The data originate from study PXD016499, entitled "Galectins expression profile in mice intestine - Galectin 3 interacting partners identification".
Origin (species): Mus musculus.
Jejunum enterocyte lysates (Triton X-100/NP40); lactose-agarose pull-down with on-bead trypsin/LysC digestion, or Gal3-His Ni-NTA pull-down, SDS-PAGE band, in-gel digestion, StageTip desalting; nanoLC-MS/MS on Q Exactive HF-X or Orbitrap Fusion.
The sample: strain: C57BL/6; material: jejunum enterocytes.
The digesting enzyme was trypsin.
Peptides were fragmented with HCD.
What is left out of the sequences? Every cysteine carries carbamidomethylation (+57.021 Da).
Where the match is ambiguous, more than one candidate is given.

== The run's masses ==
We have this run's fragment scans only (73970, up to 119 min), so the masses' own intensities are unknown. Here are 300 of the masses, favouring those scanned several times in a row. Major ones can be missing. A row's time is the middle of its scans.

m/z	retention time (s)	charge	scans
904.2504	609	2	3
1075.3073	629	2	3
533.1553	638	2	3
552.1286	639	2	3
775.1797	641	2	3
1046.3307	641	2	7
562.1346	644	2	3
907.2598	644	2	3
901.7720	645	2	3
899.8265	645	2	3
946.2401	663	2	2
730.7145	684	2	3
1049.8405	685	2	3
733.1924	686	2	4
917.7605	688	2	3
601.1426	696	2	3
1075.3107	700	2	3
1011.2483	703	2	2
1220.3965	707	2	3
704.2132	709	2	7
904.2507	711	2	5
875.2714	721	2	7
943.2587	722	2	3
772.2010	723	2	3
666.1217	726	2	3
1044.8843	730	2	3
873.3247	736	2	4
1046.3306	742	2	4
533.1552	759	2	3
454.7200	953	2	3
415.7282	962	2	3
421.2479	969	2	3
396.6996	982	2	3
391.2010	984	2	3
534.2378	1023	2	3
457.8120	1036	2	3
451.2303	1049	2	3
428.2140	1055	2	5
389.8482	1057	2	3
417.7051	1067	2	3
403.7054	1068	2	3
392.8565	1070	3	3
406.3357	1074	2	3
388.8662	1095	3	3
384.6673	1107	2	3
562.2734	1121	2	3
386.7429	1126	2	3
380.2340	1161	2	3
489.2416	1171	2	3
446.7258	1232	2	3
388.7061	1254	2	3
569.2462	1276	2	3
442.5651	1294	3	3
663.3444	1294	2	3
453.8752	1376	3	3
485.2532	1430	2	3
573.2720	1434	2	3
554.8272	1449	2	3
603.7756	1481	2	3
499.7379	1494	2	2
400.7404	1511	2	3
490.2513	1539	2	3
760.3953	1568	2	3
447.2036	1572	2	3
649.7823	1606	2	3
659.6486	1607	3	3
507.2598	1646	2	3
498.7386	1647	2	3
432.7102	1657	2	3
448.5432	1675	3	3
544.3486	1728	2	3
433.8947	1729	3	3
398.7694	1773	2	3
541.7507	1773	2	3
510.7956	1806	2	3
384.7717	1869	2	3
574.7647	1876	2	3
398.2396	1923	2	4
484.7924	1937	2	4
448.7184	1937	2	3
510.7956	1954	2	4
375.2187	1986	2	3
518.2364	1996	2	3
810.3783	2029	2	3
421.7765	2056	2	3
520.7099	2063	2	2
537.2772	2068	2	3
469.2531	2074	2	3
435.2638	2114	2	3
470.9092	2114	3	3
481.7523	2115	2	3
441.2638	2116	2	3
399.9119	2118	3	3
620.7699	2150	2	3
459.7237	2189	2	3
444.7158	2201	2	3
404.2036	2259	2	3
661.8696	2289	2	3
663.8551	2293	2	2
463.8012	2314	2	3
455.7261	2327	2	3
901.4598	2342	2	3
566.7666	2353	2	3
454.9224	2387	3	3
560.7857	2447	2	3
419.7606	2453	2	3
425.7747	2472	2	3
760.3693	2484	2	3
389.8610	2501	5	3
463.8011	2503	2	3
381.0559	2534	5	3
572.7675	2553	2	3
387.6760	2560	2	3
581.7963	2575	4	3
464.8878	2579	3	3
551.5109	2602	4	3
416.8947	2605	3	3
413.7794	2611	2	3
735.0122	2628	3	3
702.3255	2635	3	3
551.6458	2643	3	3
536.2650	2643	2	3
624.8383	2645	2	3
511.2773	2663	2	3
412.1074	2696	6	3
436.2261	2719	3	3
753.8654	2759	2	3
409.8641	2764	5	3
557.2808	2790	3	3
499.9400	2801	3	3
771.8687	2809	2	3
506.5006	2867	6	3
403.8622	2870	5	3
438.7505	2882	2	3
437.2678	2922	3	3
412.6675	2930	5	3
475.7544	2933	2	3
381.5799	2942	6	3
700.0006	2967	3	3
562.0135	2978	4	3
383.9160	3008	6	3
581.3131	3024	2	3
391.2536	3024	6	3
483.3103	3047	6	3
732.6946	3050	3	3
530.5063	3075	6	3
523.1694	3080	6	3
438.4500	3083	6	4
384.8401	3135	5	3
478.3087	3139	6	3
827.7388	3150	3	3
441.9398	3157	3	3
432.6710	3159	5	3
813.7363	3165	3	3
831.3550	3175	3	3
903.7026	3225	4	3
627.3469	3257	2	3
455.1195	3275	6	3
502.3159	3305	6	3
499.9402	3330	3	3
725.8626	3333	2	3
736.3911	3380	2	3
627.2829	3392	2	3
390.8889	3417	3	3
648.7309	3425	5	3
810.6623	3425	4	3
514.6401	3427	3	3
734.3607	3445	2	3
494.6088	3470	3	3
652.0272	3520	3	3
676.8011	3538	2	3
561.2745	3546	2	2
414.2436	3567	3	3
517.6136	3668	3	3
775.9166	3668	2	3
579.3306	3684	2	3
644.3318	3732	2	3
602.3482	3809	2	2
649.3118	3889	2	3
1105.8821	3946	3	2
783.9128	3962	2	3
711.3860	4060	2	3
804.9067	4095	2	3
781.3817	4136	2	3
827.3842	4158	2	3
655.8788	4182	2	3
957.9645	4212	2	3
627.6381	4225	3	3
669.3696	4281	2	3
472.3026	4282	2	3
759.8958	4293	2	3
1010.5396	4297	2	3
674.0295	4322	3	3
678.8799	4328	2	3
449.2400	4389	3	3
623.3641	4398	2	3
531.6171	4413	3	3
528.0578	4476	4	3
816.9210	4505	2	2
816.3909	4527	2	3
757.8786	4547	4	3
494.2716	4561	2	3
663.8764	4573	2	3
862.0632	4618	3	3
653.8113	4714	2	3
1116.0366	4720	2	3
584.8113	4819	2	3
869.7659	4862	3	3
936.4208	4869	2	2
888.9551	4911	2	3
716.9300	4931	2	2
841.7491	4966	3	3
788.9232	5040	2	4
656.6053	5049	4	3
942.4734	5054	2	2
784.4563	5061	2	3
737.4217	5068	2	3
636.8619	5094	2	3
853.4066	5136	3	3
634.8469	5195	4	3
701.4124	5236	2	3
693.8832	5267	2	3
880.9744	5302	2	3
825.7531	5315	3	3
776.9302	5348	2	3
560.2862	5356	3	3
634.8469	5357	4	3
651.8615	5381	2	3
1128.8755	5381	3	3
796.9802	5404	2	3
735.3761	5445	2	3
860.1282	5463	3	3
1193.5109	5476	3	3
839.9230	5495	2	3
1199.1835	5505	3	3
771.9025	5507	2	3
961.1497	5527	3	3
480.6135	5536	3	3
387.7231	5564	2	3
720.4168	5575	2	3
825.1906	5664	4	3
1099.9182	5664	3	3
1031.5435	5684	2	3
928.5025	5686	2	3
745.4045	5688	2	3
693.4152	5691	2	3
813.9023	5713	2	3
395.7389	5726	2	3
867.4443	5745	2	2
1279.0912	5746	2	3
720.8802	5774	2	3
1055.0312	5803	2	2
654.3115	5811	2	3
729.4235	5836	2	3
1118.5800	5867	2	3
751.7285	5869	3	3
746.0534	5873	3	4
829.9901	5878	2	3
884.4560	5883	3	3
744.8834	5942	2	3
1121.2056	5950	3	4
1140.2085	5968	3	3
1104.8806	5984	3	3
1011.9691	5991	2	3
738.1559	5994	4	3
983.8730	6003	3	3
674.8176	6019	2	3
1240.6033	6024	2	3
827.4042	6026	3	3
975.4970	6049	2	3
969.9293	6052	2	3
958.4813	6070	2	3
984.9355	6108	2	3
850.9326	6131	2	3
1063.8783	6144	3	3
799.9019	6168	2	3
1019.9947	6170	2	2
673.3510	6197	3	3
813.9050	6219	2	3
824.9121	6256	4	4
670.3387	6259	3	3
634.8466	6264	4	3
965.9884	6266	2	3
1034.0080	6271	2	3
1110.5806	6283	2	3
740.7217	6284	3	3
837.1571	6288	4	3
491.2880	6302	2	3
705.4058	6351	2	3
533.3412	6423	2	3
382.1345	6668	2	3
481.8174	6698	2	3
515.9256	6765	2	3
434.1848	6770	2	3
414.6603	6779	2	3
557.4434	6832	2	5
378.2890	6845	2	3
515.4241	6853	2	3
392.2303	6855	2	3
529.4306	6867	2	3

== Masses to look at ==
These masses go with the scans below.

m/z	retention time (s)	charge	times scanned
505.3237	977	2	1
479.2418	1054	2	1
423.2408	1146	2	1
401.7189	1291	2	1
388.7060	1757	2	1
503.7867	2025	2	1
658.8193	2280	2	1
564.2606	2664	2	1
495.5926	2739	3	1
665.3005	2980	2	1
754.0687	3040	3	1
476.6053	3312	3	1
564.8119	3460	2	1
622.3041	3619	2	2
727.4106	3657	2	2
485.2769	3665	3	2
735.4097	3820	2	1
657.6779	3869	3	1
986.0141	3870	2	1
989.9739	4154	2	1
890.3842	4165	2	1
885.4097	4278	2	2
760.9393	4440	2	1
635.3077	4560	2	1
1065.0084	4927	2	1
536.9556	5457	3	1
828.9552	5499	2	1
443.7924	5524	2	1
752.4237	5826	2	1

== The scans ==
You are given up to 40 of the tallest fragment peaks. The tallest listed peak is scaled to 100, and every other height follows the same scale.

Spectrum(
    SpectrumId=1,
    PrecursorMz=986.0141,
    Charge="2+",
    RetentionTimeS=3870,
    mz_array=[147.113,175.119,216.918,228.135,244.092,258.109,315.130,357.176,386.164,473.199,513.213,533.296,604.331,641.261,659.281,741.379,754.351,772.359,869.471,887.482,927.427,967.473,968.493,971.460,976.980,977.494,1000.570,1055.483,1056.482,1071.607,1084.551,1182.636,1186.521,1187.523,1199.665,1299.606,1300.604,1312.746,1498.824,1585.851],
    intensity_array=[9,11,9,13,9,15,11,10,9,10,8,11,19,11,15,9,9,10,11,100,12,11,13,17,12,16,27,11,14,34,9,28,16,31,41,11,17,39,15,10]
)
Fragment matches: 147.113 = y1 +K, 533.296 = y4 +KEE, 604.331 = y5 +A, 887.482 = y8 +PSV, 1000.570 = y9 +L, 1071.607 = y10 +A, 1199.665 = y11 +Q, 1312.746 = y12 +I, 1498.824 = y13 +W, 1585.851 = y14 +S, 258.109 = b3 +AGE, 386.164 = b4 +Q, 473.199 = b5 +S, 659.281 = b6 +W, 772.359 = b7 +I, 971.460 = b9 +QA, 1084.551 = b10 +L, 869.471 = y8-H2O, 1182.636 = y11-NH3, 641.261 = b6-H2O, 754.351 = b7-H2O, 977.494 = p-NH3 2+, 315.130 = internal-GEQ
Peptide matches:
1) AGEQSWIQALPSVAKEEK - very high, 99%
Probable second peptide in the scan: INEANQLMQYDQCLTK, charge 2, m/z 984.96; its peaks: 228.135 = b2, 357.176 = b3, 927.427 = y7, 1055.483 = y8, 1186.521 = y9, 1299.606 = y10

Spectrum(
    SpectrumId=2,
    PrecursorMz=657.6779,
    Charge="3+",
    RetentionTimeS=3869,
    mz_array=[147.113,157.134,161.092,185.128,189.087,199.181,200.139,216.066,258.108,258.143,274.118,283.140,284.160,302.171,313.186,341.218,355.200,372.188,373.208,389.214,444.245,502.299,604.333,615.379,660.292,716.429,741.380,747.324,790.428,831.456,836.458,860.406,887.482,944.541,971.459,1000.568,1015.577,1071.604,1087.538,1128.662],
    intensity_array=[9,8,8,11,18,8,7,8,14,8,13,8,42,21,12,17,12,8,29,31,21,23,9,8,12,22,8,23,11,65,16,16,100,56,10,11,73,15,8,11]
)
The same neutral mass as scan 1, at another charge and at about the same time. The peaks in common include that scan's b3, b9, y1, y5, y8, y9 and y10.
Fragment matches: 147.113 = y1 +K, 604.333 = y5, 790.428 = y7 +SV, 887.482 = y8 +P, 444.245 = y8 2+, 1000.568 = y9 +L, 1071.604 = y10 +A, 258.108 = b3 +AGE, 971.459 = b9, 258.143 = y2-H2O, 284.160 = internal-PSV, 313.186 = internal-IQA, 355.200 = internal-PSVA
Peptide matches:
1) AGEQSWIQALPSVAKEEK - high, 90%

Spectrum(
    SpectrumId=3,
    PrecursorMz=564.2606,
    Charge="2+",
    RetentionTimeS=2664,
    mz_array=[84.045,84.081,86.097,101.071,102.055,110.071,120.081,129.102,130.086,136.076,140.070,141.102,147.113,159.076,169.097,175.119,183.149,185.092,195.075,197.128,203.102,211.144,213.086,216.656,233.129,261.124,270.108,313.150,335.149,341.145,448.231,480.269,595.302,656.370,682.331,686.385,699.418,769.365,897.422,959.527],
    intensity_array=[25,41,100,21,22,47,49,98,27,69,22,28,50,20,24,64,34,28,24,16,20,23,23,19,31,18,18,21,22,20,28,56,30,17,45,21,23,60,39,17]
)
Fragment matches: 175.119 = y1 +R, 335.149 = y2 +C, 448.231 = y3 +L, 595.302 = y4 +F, 682.331 = y5 +S, 769.365 = y6 +S, 897.422 = y8 +GA, 213.086 = b2-H2O, 270.108 = b3-H2O, 341.145 = b4-H2O, 102.055 = a1, 203.102 = a2, 84.045 = E-H2O immonium, 86.097 = L/I immonium, 120.081 = F immonium
Peptide matches:
1) ETGASSFLCR - very high, 99%

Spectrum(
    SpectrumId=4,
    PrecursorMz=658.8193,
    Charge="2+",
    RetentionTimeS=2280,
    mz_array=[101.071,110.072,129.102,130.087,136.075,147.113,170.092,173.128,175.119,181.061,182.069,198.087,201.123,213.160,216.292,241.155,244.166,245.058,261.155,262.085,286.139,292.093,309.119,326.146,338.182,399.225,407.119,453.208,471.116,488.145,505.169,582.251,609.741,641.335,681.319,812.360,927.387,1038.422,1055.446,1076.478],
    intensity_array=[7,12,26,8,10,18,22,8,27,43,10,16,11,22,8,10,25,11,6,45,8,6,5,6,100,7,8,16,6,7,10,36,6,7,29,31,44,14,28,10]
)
Fragment matches: 147.113 = y1 +K, 261.155 = y2 +N, 1076.478 = y9, 241.155 = b2 +[+26.0157]-IT, 129.102 = y1-H2O, 130.087 = y1-NH3, 582.251 = b5-NH3, 213.160 = a2, 101.071 = Q immonium
Peptide matches:
1) [+26.0157]-ITDDQQESLNK - very low, 35%
2) other - moderate, 65%

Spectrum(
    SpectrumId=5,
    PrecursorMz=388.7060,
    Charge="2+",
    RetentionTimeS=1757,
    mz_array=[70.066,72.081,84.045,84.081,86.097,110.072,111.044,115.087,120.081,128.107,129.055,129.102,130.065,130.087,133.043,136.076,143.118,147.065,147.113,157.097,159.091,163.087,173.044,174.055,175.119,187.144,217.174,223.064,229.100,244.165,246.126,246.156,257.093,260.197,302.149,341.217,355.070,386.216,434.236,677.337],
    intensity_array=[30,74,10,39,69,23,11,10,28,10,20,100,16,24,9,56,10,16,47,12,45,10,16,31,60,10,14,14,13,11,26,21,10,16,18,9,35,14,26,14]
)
Fragment matches: 175.119 = y1 +R, 246.156 = y2 +A, 434.236 = y4 +ST, 677.337 = y6 +GW, 157.097 = b2 +VG, 302.149 = y5-NH3 2+, 129.102 = a2, 72.081 = V immonium, 159.091 = W immonium
Peptide matches:
1) VGWSTAR - very high, 98%

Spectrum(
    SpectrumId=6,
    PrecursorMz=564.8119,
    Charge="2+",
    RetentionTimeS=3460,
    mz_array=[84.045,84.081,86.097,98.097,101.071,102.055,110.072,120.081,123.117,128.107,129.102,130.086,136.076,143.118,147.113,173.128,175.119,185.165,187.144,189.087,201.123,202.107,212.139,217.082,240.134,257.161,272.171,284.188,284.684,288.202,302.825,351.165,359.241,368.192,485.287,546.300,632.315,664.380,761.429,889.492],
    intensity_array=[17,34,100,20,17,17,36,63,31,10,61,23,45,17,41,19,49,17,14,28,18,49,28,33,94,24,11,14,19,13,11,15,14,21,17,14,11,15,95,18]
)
Fragment matches: 175.119 = y1 +R, 288.202 = y2 +I, 359.241 = y3 +A, 664.380 = y6 +ASF, 761.429 = y7 +P, 889.492 = y8 +Q, 240.134 = b2 +[+26.0157]-VN, 368.192 = b3 +Q, 351.165 = b3-NH3, 98.097 = a1, 212.139 = a2, 84.045 = Q-NH3 immonium, 86.097 = L/I immonium, 101.071 = Q immonium, 120.081 = F immonium
Peptide matches:
1) [+26.0157]-VNQPASFAIR - moderate, 80%
2) other - very low, 20%

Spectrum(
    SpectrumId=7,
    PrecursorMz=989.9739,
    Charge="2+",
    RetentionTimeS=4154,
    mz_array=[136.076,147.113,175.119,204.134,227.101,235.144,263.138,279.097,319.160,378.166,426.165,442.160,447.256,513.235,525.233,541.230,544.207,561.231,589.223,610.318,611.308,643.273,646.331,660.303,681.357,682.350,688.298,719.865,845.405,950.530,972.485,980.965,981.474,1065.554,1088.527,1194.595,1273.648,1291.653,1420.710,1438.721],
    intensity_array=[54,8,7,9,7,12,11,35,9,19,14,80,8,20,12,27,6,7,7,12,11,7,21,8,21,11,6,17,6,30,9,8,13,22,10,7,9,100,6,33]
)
Fragment matches: 147.113 = y1 +K, 204.134 = y2 +G, 319.160 = y3 +D, 447.256 = y4 +K, 610.318 = y5 +Y, 681.357 = y6 +A, 950.530 = y9 +GLV, 1065.554 = y10 +N[+0.9840], 1194.595 = y11 +E, 1291.653 = y12 +P, 646.331 = y12 2+, 1438.721 = y13 +F, 719.865 = y13 2+, 279.097 = b2 +YD, 442.160 = b3 +Y, 541.230 = b4 +V, 688.298 = b5 +F, 1273.648 = y12-H2O, 1420.710 = y13-H2O, 513.235 = a4, 660.303 = a5, 980.965 = p-H2O 2+, 227.101 = internal-PE, 235.144 = internal-YV-CO, 263.138 = internal-YV, 378.166 = internal-DYV, 525.233 = internal-DYVF, 611.308 = internal-PEN[+0.9840]GLV, 136.076 = Y immonium, 981.474 = p-H2O 2+ isotope
Peptide matches:
1) YDYVFPEN[+0.9840]GLVAYKDGK - very high, 99%

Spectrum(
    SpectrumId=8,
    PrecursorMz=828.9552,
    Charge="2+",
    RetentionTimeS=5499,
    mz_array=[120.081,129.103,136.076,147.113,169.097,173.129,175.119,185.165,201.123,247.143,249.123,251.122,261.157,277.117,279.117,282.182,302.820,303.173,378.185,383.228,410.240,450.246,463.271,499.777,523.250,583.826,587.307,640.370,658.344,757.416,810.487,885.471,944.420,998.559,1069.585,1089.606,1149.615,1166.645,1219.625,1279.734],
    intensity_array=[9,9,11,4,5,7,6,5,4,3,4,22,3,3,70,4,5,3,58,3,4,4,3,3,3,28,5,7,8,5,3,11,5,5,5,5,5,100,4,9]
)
Fragment matches: 175.119 = y1 +R, 450.246 = y3 +FQ, 587.307 = y4 +H, 658.344 = y5 +A, 757.416 = y6 +V, 885.471 = y7 +Q, 998.559 = y8 +L, 499.777 = y8 2+, 1069.585 = y9 +A, 1166.645 = y10 +P, 583.826 = y10 2+, 1279.734 = y11 +I, 640.370 = y11 2+, 279.117 = b2 +MF, 378.185 = b3 +V, 1149.615 = y10-NH3, 251.122 = a2, 169.097 = internal-PA, 247.143 = internal-FV, 282.182 = internal-IPA, 410.240 = internal-PALQ, 120.081 = F immonium
Peptide matches:
1) MFVIPALQVAHFQR - very high, 99%

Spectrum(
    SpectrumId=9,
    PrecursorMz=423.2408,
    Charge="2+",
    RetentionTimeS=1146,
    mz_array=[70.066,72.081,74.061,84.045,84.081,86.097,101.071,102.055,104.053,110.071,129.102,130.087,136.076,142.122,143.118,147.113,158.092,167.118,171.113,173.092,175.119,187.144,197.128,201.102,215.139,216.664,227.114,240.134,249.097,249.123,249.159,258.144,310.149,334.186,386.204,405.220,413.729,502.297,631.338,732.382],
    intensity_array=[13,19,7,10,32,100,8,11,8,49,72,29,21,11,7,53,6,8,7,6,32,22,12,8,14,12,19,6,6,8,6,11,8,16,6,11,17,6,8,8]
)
Fragment matches: 147.113 = y1 +K, 502.297 = y4 +VQQ, 631.338 = y5 +E, 732.382 = y6 +T, 215.139 = b2 +IT, 129.102 = y1-H2O, 130.087 = y1-NH3, 258.144 = y2-NH3, 386.204 = y3-NH3, 197.128 = b2-H2O, 187.144 = a2, 72.081 = V immonium, 74.061 = T immonium, 84.045 = E-H2O immonium, 84.081 = K-NH3 immonium, 86.097 = L/I immonium, 101.071 = Q immonium, 102.055 = E immonium
Peptide matches:
1) ITEVQQK - moderate, 80%
2) other - very low, 20%

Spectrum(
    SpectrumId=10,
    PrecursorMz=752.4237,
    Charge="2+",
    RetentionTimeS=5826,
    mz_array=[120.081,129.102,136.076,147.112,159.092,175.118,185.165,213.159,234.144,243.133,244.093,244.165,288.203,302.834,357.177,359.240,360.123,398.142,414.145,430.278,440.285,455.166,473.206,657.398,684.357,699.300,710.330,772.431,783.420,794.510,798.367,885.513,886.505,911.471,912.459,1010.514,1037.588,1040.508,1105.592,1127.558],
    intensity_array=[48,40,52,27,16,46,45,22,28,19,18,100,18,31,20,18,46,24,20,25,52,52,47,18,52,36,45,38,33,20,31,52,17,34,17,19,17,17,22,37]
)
Fragment matches: 147.112 = y1 +K, 244.165 = y2 +P, 440.285 = y4 +PV, 794.510 = y7 +LQI, 1037.588 = y9 +NE, 710.330 = b6, 129.102 = y1-H2O
Peptide matches:
1) [-17.0265]-QILENELQIPVPK - high, 90%

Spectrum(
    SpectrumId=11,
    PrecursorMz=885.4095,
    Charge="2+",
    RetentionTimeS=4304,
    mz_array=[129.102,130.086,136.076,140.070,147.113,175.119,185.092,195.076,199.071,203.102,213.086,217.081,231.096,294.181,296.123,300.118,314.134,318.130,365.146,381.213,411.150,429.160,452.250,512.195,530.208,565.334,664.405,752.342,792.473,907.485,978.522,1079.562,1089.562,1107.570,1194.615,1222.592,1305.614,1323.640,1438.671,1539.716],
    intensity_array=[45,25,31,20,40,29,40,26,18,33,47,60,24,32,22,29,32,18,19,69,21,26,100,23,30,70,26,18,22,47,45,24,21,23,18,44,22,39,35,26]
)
Fragment matches: 147.113 = y1 +K, 294.181 = y2 +F, 381.213 = y3 +S, 452.250 = y4 +A, 565.334 = y5 +I, 664.405 = y6 +V, 907.485 = y8 +DQ, 978.522 = y9 +A, 1107.570 = y10 +T[+27.9949], 1222.592 = y11 +D, 1323.640 = y12 +T, 1438.671 = y13 +D, 1539.716 = y14 +T, 231.096 = b2 +ET, 129.102 = y1-H2O, 130.086 = y1-NH3, 1089.562 = y10-H2O, 213.086 = b2-H2O, 314.134 = b3-H2O, 429.160 = b4-H2O, 530.208 = b5-H2O, 203.102 = a2, 199.071 = internal-TD-H2O, 217.081 = internal-TD, 300.118 = internal-TTD-H2O, 318.130 = internal-TTD
Peptide matches:
1) ETTDTDT[+27.9949]ADQVIASFK - high, 90%

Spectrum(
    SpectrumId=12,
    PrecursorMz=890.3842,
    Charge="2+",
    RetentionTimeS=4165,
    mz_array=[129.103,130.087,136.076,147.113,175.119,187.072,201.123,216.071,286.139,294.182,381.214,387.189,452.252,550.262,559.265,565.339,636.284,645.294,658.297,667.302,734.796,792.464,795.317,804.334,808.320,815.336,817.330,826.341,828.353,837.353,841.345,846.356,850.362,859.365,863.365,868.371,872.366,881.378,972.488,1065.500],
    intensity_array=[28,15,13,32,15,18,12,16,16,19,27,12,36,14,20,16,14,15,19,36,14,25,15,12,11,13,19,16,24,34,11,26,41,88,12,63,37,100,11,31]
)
Fragment matches: 147.113 = y1 +K, 294.182 = y2 +F, 381.214 = y3 +S, 452.252 = y4 +A, 565.339 = y5 +I, 792.464 = y7 +QV, 667.302 = y12 2+, 129.103 = y1-H2O, 130.087 = y1-NH3, 658.297 = y12-H2O 2+, 881.378 = p-H2O 2+
Peptide matches:
1) ETTDTDTADQVIASFK with a calcium ion in place of two protons (+37.947 Da); the site is not settled - low, 40%
2) other - low, 60%

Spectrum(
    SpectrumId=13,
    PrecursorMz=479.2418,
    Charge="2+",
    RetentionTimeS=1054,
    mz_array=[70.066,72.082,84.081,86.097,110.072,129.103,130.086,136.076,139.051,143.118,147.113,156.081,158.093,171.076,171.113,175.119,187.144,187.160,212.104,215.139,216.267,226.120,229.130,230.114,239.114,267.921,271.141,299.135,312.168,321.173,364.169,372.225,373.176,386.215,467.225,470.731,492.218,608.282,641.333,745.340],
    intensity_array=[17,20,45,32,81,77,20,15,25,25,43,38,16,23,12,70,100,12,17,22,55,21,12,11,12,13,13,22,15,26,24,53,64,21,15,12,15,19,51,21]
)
Fragment matches: 175.119 = y1 +R, 386.215 = y3 +PN, 641.333 = y6 +PGT, 321.173 = y6 2+, 230.114 = b3 +AGT, 158.093 = y1-NH3, 312.168 = y6-H2O 2+, 212.104 = b3-H2O, 299.135 = b4-H2O, 470.731 = p-NH3 2+, 467.225 = internal-PGTPN, 70.066 = P immonium
Peptide matches:
1) AGTSPGTPNR - moderate, 65%
2) other - very low, 35%

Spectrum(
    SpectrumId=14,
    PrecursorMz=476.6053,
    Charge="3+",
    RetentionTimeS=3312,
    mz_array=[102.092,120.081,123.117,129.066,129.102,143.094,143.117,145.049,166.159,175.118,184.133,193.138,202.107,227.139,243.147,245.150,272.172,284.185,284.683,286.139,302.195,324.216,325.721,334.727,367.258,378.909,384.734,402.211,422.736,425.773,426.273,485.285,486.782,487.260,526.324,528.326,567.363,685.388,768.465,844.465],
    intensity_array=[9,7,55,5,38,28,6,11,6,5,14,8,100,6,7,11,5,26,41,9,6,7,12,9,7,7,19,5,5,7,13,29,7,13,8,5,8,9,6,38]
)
Fragment matches: 175.118 = y1 +R, 272.172 = y2 +P, 487.260 = y4 +TN, 844.465 = y7 +PFI, 422.736 = y7 2+, 486.782 = y8 2+ +K, 129.066 = b2 +AG, 120.081 = F immonium
Peptide matches:
1) AGLDVKPFITNPR - high, 90%

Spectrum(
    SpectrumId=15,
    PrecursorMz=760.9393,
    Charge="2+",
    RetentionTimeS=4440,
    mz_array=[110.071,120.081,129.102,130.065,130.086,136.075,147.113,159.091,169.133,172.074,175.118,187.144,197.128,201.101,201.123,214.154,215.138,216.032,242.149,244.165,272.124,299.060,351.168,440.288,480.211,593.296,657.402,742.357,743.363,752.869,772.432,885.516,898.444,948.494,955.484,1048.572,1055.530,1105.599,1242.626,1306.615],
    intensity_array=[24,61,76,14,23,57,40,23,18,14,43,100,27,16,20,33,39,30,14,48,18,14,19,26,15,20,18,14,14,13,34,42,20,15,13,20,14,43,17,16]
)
Compared with scan 10, this peptide measures about 17.03 Da heavier. Shared peaks include scan 10's y1, y2 and y4.
Fragment matches: 147.113 = y1 +K, 244.165 = y2 +P, 440.288 = y4 +PV, 242.149 = b2 +QI, 129.102 = y1-H2O, 130.086 = y1-NH3, 214.154 = a2
Peptide matches:
1) QILENELQIPVPK - high, 90%

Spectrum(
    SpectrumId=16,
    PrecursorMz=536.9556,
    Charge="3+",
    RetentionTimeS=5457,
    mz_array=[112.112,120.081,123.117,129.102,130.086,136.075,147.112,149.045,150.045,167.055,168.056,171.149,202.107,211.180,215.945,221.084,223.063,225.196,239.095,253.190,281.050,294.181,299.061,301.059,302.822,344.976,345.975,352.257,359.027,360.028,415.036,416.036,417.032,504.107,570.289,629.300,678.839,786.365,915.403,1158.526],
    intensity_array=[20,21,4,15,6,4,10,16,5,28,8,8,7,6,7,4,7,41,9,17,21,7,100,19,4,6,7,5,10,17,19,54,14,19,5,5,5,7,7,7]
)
Fragment matches: 147.112 = y1 +K, 294.181 = y2 +F, 570.289 = y4 +EF, 786.365 = y6 +TD, 915.403 = y7 +E, 1158.526 = y9 +DK, 629.300 = y10 2+ +V, 678.839 = y11 2+ +V, 253.190 = b2 +[+26.0157]-LL, 352.257 = b3 +V, 129.102 = y1-H2O, 130.086 = y1-NH3, 112.112 = a1, 225.196 = a2, 120.081 = F immonium
Peptide matches:
1) [+26.0157]-LLVVDKETDEFFK - moderate, 80%
2) other - very low, 20%

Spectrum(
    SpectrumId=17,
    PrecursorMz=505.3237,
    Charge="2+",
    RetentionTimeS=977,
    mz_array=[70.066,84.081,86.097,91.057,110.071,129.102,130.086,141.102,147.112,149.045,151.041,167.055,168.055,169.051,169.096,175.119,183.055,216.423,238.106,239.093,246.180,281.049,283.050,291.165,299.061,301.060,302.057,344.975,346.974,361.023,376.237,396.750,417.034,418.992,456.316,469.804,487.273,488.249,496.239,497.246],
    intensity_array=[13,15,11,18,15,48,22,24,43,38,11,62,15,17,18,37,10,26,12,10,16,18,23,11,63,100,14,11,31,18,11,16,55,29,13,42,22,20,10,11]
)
Fragment matches: 147.112 = y1 +K, 246.180 = y2 +V, 456.316 = y4 +PL, 469.804 = y8 2+, 169.096 = b2 +AP, 129.102 = y1-H2O, 130.086 = y1-NH3, 141.102 = a2, 70.066 = P immonium, 84.081 = K-NH3 immonium, 86.097 = L/I immonium
Peptide matches:
1) APEKKPLVK - very high, 99%

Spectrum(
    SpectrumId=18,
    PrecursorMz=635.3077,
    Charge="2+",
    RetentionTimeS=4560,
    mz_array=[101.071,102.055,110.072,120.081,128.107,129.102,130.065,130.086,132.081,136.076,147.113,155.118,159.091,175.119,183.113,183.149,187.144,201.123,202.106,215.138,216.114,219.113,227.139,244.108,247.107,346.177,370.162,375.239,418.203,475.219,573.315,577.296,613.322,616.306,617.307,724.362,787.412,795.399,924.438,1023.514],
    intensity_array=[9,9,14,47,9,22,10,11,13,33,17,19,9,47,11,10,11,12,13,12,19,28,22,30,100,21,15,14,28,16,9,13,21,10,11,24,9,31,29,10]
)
Fragment matches: 175.119 = y1 +R, 375.239 = y3 +SL, 577.296 = y5 +SD, 724.362 = y6 +F, 795.399 = y7 +A, 924.438 = y8 +E, 1023.514 = y9 +V, 247.107 = b2 +[+26.0157]-YG, 346.177 = b3 +V, 475.219 = b4 +E, 219.113 = a2, 183.113 = internal-SL-H2O, 201.123 = internal-SL, 102.055 = E immonium, 120.081 = F immonium, 136.076 = Y immonium
Peptide matches:
1) [+26.0157]-YGVEAFSDSLR - high, 90%

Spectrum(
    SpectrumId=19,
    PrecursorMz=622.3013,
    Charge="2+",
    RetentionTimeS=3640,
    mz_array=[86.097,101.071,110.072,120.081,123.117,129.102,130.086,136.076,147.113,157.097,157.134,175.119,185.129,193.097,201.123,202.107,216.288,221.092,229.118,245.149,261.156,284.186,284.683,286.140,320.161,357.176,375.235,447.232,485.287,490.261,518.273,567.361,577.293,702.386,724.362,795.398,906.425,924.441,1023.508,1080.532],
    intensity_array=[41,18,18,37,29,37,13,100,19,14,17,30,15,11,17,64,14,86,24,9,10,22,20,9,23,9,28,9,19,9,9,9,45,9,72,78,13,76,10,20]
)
Relative to scan 18, the neutral mass is about 26.01 Da lighter. Recurring here: that scan's y1, y3, y5, y6, y7, y8 and y9. Moved by the same mass: scan 18's b2 to 221.092, b3 to 320.161.
Fragment matches: 175.119 = y1 +R, 375.235 = y3 +SL, 490.261 = y4 +D, 577.293 = y5 +S, 724.362 = y6 +F, 795.398 = y7 +A, 924.441 = y8 +E, 1023.508 = y9 +V, 1080.532 = y10 +G, 221.092 = b2 +YG, 320.161 = b3 +V, 906.425 = y8-H2O, 193.097 = a2, 129.102 = internal-GV-CO, 157.097 = internal-GV, 201.123 = internal-SL, 229.118 = internal-VE, 286.140 = internal-GVE, 357.176 = internal-GVEA, 86.097 = L/I immonium, 120.081 = F immonium, 136.076 = Y immonium
Peptide matches:
1) YGVEAFSDSLR - very high, 99%

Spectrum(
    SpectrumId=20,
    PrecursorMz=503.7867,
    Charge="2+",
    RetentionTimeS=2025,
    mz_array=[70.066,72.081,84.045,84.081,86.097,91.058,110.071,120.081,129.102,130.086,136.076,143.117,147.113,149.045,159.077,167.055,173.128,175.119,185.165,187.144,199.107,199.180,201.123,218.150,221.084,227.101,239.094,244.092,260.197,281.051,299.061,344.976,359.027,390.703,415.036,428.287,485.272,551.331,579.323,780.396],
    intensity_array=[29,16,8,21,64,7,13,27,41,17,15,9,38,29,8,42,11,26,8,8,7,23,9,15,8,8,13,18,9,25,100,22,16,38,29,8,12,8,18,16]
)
Fragment matches: 175.119 = y1 +R, 780.396 = y6, 390.703 = y6 2+, 199.180 = a2, 70.066 = P immonium, 84.045 = E-H2O immonium, 86.097 = L/I immonium, 110.071 = H immonium
Peptide matches:
1) LLPEEHLR - high, 90%

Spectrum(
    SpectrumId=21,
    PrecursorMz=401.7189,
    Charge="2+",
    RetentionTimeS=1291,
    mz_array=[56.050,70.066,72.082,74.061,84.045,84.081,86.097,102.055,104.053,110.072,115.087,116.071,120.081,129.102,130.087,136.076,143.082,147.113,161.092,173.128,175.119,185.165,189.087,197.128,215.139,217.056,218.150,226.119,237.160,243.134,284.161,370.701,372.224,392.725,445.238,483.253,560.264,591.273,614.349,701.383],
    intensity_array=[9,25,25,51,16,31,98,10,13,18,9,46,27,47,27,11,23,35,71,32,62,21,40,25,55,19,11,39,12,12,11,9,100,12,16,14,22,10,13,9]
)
Fragment matches: 147.113 = y1 +K, 372.224 = y3 +PQ, 614.349 = y5 +LE, 701.383 = y6 +S, 189.087 = b2 +TS, 129.102 = y1-H2O, 130.087 = y1-NH3, 483.253 = y4-H2O, 284.161 = b3-H2O, 74.061 = a1, 161.092 = a2, 215.139 = internal-LE-CO, 226.119 = internal-PQ, 243.134 = internal-LE, 70.066 = P immonium, 84.045 = E-H2O immonium, 84.081 = K-NH3 immonium, 86.097 = L/I immonium, 102.055 = E immonium
Peptide matches:
1) TSLEPQK - very high, 99%

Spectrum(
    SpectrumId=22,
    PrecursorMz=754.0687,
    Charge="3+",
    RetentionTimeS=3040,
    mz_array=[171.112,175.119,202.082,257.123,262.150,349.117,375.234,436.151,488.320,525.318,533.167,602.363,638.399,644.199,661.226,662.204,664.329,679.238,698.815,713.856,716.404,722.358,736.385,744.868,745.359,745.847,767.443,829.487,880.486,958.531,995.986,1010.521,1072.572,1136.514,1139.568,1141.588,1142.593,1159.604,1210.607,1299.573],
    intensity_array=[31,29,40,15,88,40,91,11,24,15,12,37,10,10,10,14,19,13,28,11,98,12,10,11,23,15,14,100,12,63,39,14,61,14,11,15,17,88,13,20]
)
Fragment matches: 525.318 = y5, 638.399 = y6 +I, 767.443 = y7 +E, 1010.521 = y9 +NE, 1139.568 = y10 +E, 1210.607 = y11 +A, 880.486 = b9
Peptide matches:
1) [+42.0106]-LASQAKPAAVAAENEEIGAHIK - very low, 30%
2) other - moderate, 70%

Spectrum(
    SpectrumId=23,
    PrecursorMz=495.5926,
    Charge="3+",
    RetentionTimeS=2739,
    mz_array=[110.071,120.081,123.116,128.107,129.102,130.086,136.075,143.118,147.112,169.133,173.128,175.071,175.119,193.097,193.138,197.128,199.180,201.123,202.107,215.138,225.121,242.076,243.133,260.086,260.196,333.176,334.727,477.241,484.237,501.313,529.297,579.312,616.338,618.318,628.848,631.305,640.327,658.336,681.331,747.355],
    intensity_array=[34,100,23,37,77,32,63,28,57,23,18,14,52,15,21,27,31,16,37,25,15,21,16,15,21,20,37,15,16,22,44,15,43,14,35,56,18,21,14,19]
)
Fragment matches: 147.112 = y1 +K, 333.176 = y3 +GE, 529.297 = y5 +PV, 658.336 = y6 +E, 484.237 = b4, 631.305 = b5 +F, 129.102 = y1-H2O, 130.086 = y1-NH3, 640.327 = y6-H2O, 579.312 = internal-PVEPVG, 120.081 = F immonium
Peptide matches:
1) KEPEFPVEPVGEK - very high, 99%

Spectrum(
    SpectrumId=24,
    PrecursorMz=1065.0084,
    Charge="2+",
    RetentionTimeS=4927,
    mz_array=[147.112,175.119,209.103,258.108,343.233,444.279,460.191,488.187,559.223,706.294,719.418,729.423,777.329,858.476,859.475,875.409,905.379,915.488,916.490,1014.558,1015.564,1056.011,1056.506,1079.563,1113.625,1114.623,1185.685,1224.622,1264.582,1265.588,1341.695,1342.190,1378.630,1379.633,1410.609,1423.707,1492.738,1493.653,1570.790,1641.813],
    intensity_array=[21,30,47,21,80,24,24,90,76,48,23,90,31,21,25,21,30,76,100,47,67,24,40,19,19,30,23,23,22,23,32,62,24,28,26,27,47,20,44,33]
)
Fragment matches: 147.112 = y1 +K, 343.233 = y3 +PV, 444.279 = y4 +T, 719.418 = y6 +QF, 1224.622 = y10, 1423.707 = y12 +AQ, 1570.790 = y13 +F, 1641.813 = y14 +A, 488.187 = b5, 559.223 = b6 +A, 706.294 = b7 +F, 777.329 = b8 +A, 905.379 = b9 +Q, 1410.609 = b13, 460.191 = a5, 1056.011 = p-H2O 2+, 1056.506 = p-NH3 2+, 209.103 = internal-AH
Peptide matches:
1) EGAAHAFAQYNLDQFTPVK and a sodium ion in place of a proton (+21.982 Da), position not fixed by the fragments - high, 90%

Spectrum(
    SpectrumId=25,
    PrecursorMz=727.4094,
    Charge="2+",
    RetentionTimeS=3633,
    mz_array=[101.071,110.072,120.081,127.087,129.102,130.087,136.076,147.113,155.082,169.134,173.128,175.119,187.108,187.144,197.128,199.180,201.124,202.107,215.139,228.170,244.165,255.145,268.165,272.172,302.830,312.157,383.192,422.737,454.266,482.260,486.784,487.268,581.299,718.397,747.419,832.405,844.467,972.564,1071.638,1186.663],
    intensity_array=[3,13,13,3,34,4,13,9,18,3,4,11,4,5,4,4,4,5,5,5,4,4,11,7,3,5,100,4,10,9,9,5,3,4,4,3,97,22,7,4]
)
Against scan 14, the neutral mass is about 26.01 Da heavier. Recurring here: scan 14's y1, y2, y4, y7, y7 2+ and y8 2+. Moved by the same mass: that scan's b2 to 155.082.
Fragment matches: 175.119 = y1 +R, 272.172 = y2 +P, 487.268 = y4 +TN, 747.419 = y6 +FI, 844.467 = y7 +P, 422.737 = y7 2+, 972.564 = y8 +K, 486.784 = y8 2+, 1071.638 = y9 +V, 1186.663 = y10 +D, 155.082 = b2 +[+26.0157]-AG, 268.165 = b3 +L, 383.192 = b4 +D, 482.260 = b5 +V, 255.145 = y2-NH3, 127.087 = a2, 454.266 = a5, 187.144 = internal-IT-CO, 197.128 = internal-IT-H2O, 215.139 = internal-IT, 228.170 = internal-VK, 120.081 = F immonium
Peptide matches:
1) [+26.0157]-AGLDVKPFITNPR - high, 90%

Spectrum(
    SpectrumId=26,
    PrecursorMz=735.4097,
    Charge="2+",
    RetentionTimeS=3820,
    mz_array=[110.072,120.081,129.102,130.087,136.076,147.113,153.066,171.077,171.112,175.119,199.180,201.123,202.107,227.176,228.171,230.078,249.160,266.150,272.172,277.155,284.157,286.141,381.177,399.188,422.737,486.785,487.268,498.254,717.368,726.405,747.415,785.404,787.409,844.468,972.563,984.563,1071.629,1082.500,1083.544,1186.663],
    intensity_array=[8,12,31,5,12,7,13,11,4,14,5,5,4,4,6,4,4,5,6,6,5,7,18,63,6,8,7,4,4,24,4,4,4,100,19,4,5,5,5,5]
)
Against scan 14, the neutral mass is about 42.01 Da heavier. Recurring here: scan 14's y1, y2, y4, y7, y7 2+ and y8 2+. Shifted by that mass: scan 14's b2 to 171.077.
Fragment matches: 175.119 = y1 +R, 272.172 = y2 +P, 487.268 = y4 +TN, 747.415 = y6 +FI, 844.468 = y7 +P, 422.737 = y7 2+, 972.563 = y8 +K, 486.785 = y8 2+, 1071.629 = y9 +V, 1186.663 = y10 +D, 171.077 = b2 +[+42.0106]-AG, 284.157 = b3 +L, 399.188 = b4 +D, 498.254 = b5 +V, 153.066 = b2-H2O, 266.150 = b3-H2O, 381.177 = b4-H2O, 726.405 = p-H2O 2+, 171.112 = internal-GL, 228.171 = internal-VK, 286.141 = internal-GLD, 120.081 = F immonium
Peptide matches:
1) [+42.0106]-AGLDVKPFITNPR - high, 85%
2) other - very low, 15%

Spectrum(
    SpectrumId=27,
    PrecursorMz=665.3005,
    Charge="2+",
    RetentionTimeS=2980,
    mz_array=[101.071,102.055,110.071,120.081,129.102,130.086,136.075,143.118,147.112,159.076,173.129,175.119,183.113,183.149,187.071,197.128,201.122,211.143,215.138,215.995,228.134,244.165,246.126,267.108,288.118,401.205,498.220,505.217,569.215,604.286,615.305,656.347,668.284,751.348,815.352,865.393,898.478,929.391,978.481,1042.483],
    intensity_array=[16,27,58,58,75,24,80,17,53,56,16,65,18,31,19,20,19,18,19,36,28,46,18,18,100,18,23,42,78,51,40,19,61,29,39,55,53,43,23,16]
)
Fragment matches: 175.119 = y1 +R, 569.215 = y4 +SCM[+15.9949], 668.284 = y5 +V, 815.352 = y6 +F, 929.391 = y7 +N, 1042.483 = y8 +L, 159.076 = b2 +TG, 288.118 = b3 +E, 401.205 = b4 +L, 505.217 = y4-CH4SO, 604.286 = y5-CH4SO, 865.393 = y7-CH4SO, 978.481 = y8-CH4SO, 498.220 = b5-NH3, 102.055 = E immonium, 120.081 = F immonium
Peptide matches:
1) TGELNFVSCM[+15.9949]R - very high, 99%

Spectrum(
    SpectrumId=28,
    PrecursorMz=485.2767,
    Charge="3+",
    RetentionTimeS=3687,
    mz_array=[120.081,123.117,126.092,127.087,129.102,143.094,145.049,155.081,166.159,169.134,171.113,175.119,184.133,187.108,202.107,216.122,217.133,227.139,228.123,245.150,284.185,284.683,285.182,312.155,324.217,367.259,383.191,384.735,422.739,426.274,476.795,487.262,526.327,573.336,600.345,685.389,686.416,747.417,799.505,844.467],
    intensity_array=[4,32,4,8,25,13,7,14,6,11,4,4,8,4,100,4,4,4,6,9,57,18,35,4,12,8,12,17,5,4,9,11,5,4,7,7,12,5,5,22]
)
The same neutral mass as scan 25, in a different charge state. Shared peaks include that scan's b2, b4, y1, y4, y6, y7 and y7 2+.
Fragment matches: 175.119 = y1 +R, 487.262 = y4 +TNP, 600.345 = y5 +I, 747.417 = y6 +F, 844.467 = y7 +P, 422.739 = y7 2+, 155.081 = b2 +[+26.0157]-AG, 383.191 = b4 +LD, 127.087 = a2, 120.081 = F immonium
Peptide matches:
1) [+26.0157]-AGLDVKPFITNPR - moderate, 80%
2) other - very low, 20%

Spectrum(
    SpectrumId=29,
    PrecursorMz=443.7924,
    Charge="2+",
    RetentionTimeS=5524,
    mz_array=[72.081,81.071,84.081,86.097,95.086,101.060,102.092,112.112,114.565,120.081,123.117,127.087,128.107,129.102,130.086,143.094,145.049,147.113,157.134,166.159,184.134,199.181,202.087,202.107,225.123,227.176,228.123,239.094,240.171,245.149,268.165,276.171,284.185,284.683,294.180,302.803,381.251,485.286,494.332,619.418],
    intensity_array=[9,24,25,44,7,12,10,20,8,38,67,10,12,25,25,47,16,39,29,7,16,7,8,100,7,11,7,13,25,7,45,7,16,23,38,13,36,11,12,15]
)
Fragment matches: 147.113 = y1 +K, 294.180 = y2 +F, 619.418 = y5 +LLV, 268.165 = b2 +[+26.0157]-IQ, 381.251 = b3 +L, 494.332 = b4 +L, 129.102 = y1-H2O, 130.086 = y1-NH3, 276.171 = y2-H2O, 112.112 = a1, 240.171 = a2, 72.081 = V immonium, 84.081 = K-NH3 immonium, 86.097 = L/I immonium, 120.081 = F immonium
Peptide matches:
1) [+26.0157]-IQLLVFK - high, 90%

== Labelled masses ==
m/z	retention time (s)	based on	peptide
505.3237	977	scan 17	APEKKPLVK
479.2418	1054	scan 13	AGTSPGTPNR (uncertain)
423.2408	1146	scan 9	ITEVQQK (uncertain)
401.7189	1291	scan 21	TSLEPQK
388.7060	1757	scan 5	VGWSTAR
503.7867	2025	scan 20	LLPEEHLR
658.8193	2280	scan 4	[+26.0157]-ITDDQQESLNK (only a guess)
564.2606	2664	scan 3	ETGASSFLCR
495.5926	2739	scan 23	KEPEFPVEPVGEK
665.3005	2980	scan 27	TGELNFVSCM[+15.9949]R
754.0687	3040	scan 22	[+42.0106]-LASQAKPAAVAAENEEIGAHIK (only a guess)
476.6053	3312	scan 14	AGLDVKPFITNPR
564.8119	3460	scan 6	[+26.0157]-VNQPASFAIR (uncertain)
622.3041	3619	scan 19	YGVEAFSDSLR
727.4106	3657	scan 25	[+26.0157]-AGLDVKPFITNPR
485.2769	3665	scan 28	[+26.0157]-AGLDVKPFITNPR (uncertain)
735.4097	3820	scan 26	[+42.0106]-AGLDVKPFITNPR
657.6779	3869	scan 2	AGEQSWIQALPSVAKEEK
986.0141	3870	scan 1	AGEQSWIQALPSVAKEEK
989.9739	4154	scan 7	YDYVFPEN[+0.9840]GLVAYKDGK
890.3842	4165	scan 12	ETTDTDTADQVIASFK with a calcium ion in place of two protons (+37.947 Da) (unlocalised) (only a guess)
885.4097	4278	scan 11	ETTDTDT[+27.9949]ADQVIASFK
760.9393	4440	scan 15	QILENELQIPVPK
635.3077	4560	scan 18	[+26.0157]-YGVEAFSDSLR
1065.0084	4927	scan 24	EGAAHAFAQYNLDQFTPVK with a sodium ion in place of a proton (+21.982 Da) (unlocalised)
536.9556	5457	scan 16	[+26.0157]-LLVVDKETDEFFK (uncertain)
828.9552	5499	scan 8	MFVIPALQVAHFQR
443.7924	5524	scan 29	[+26.0157]-IQLLVFK
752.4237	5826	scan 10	[-17.0265]-QILENELQIPVPK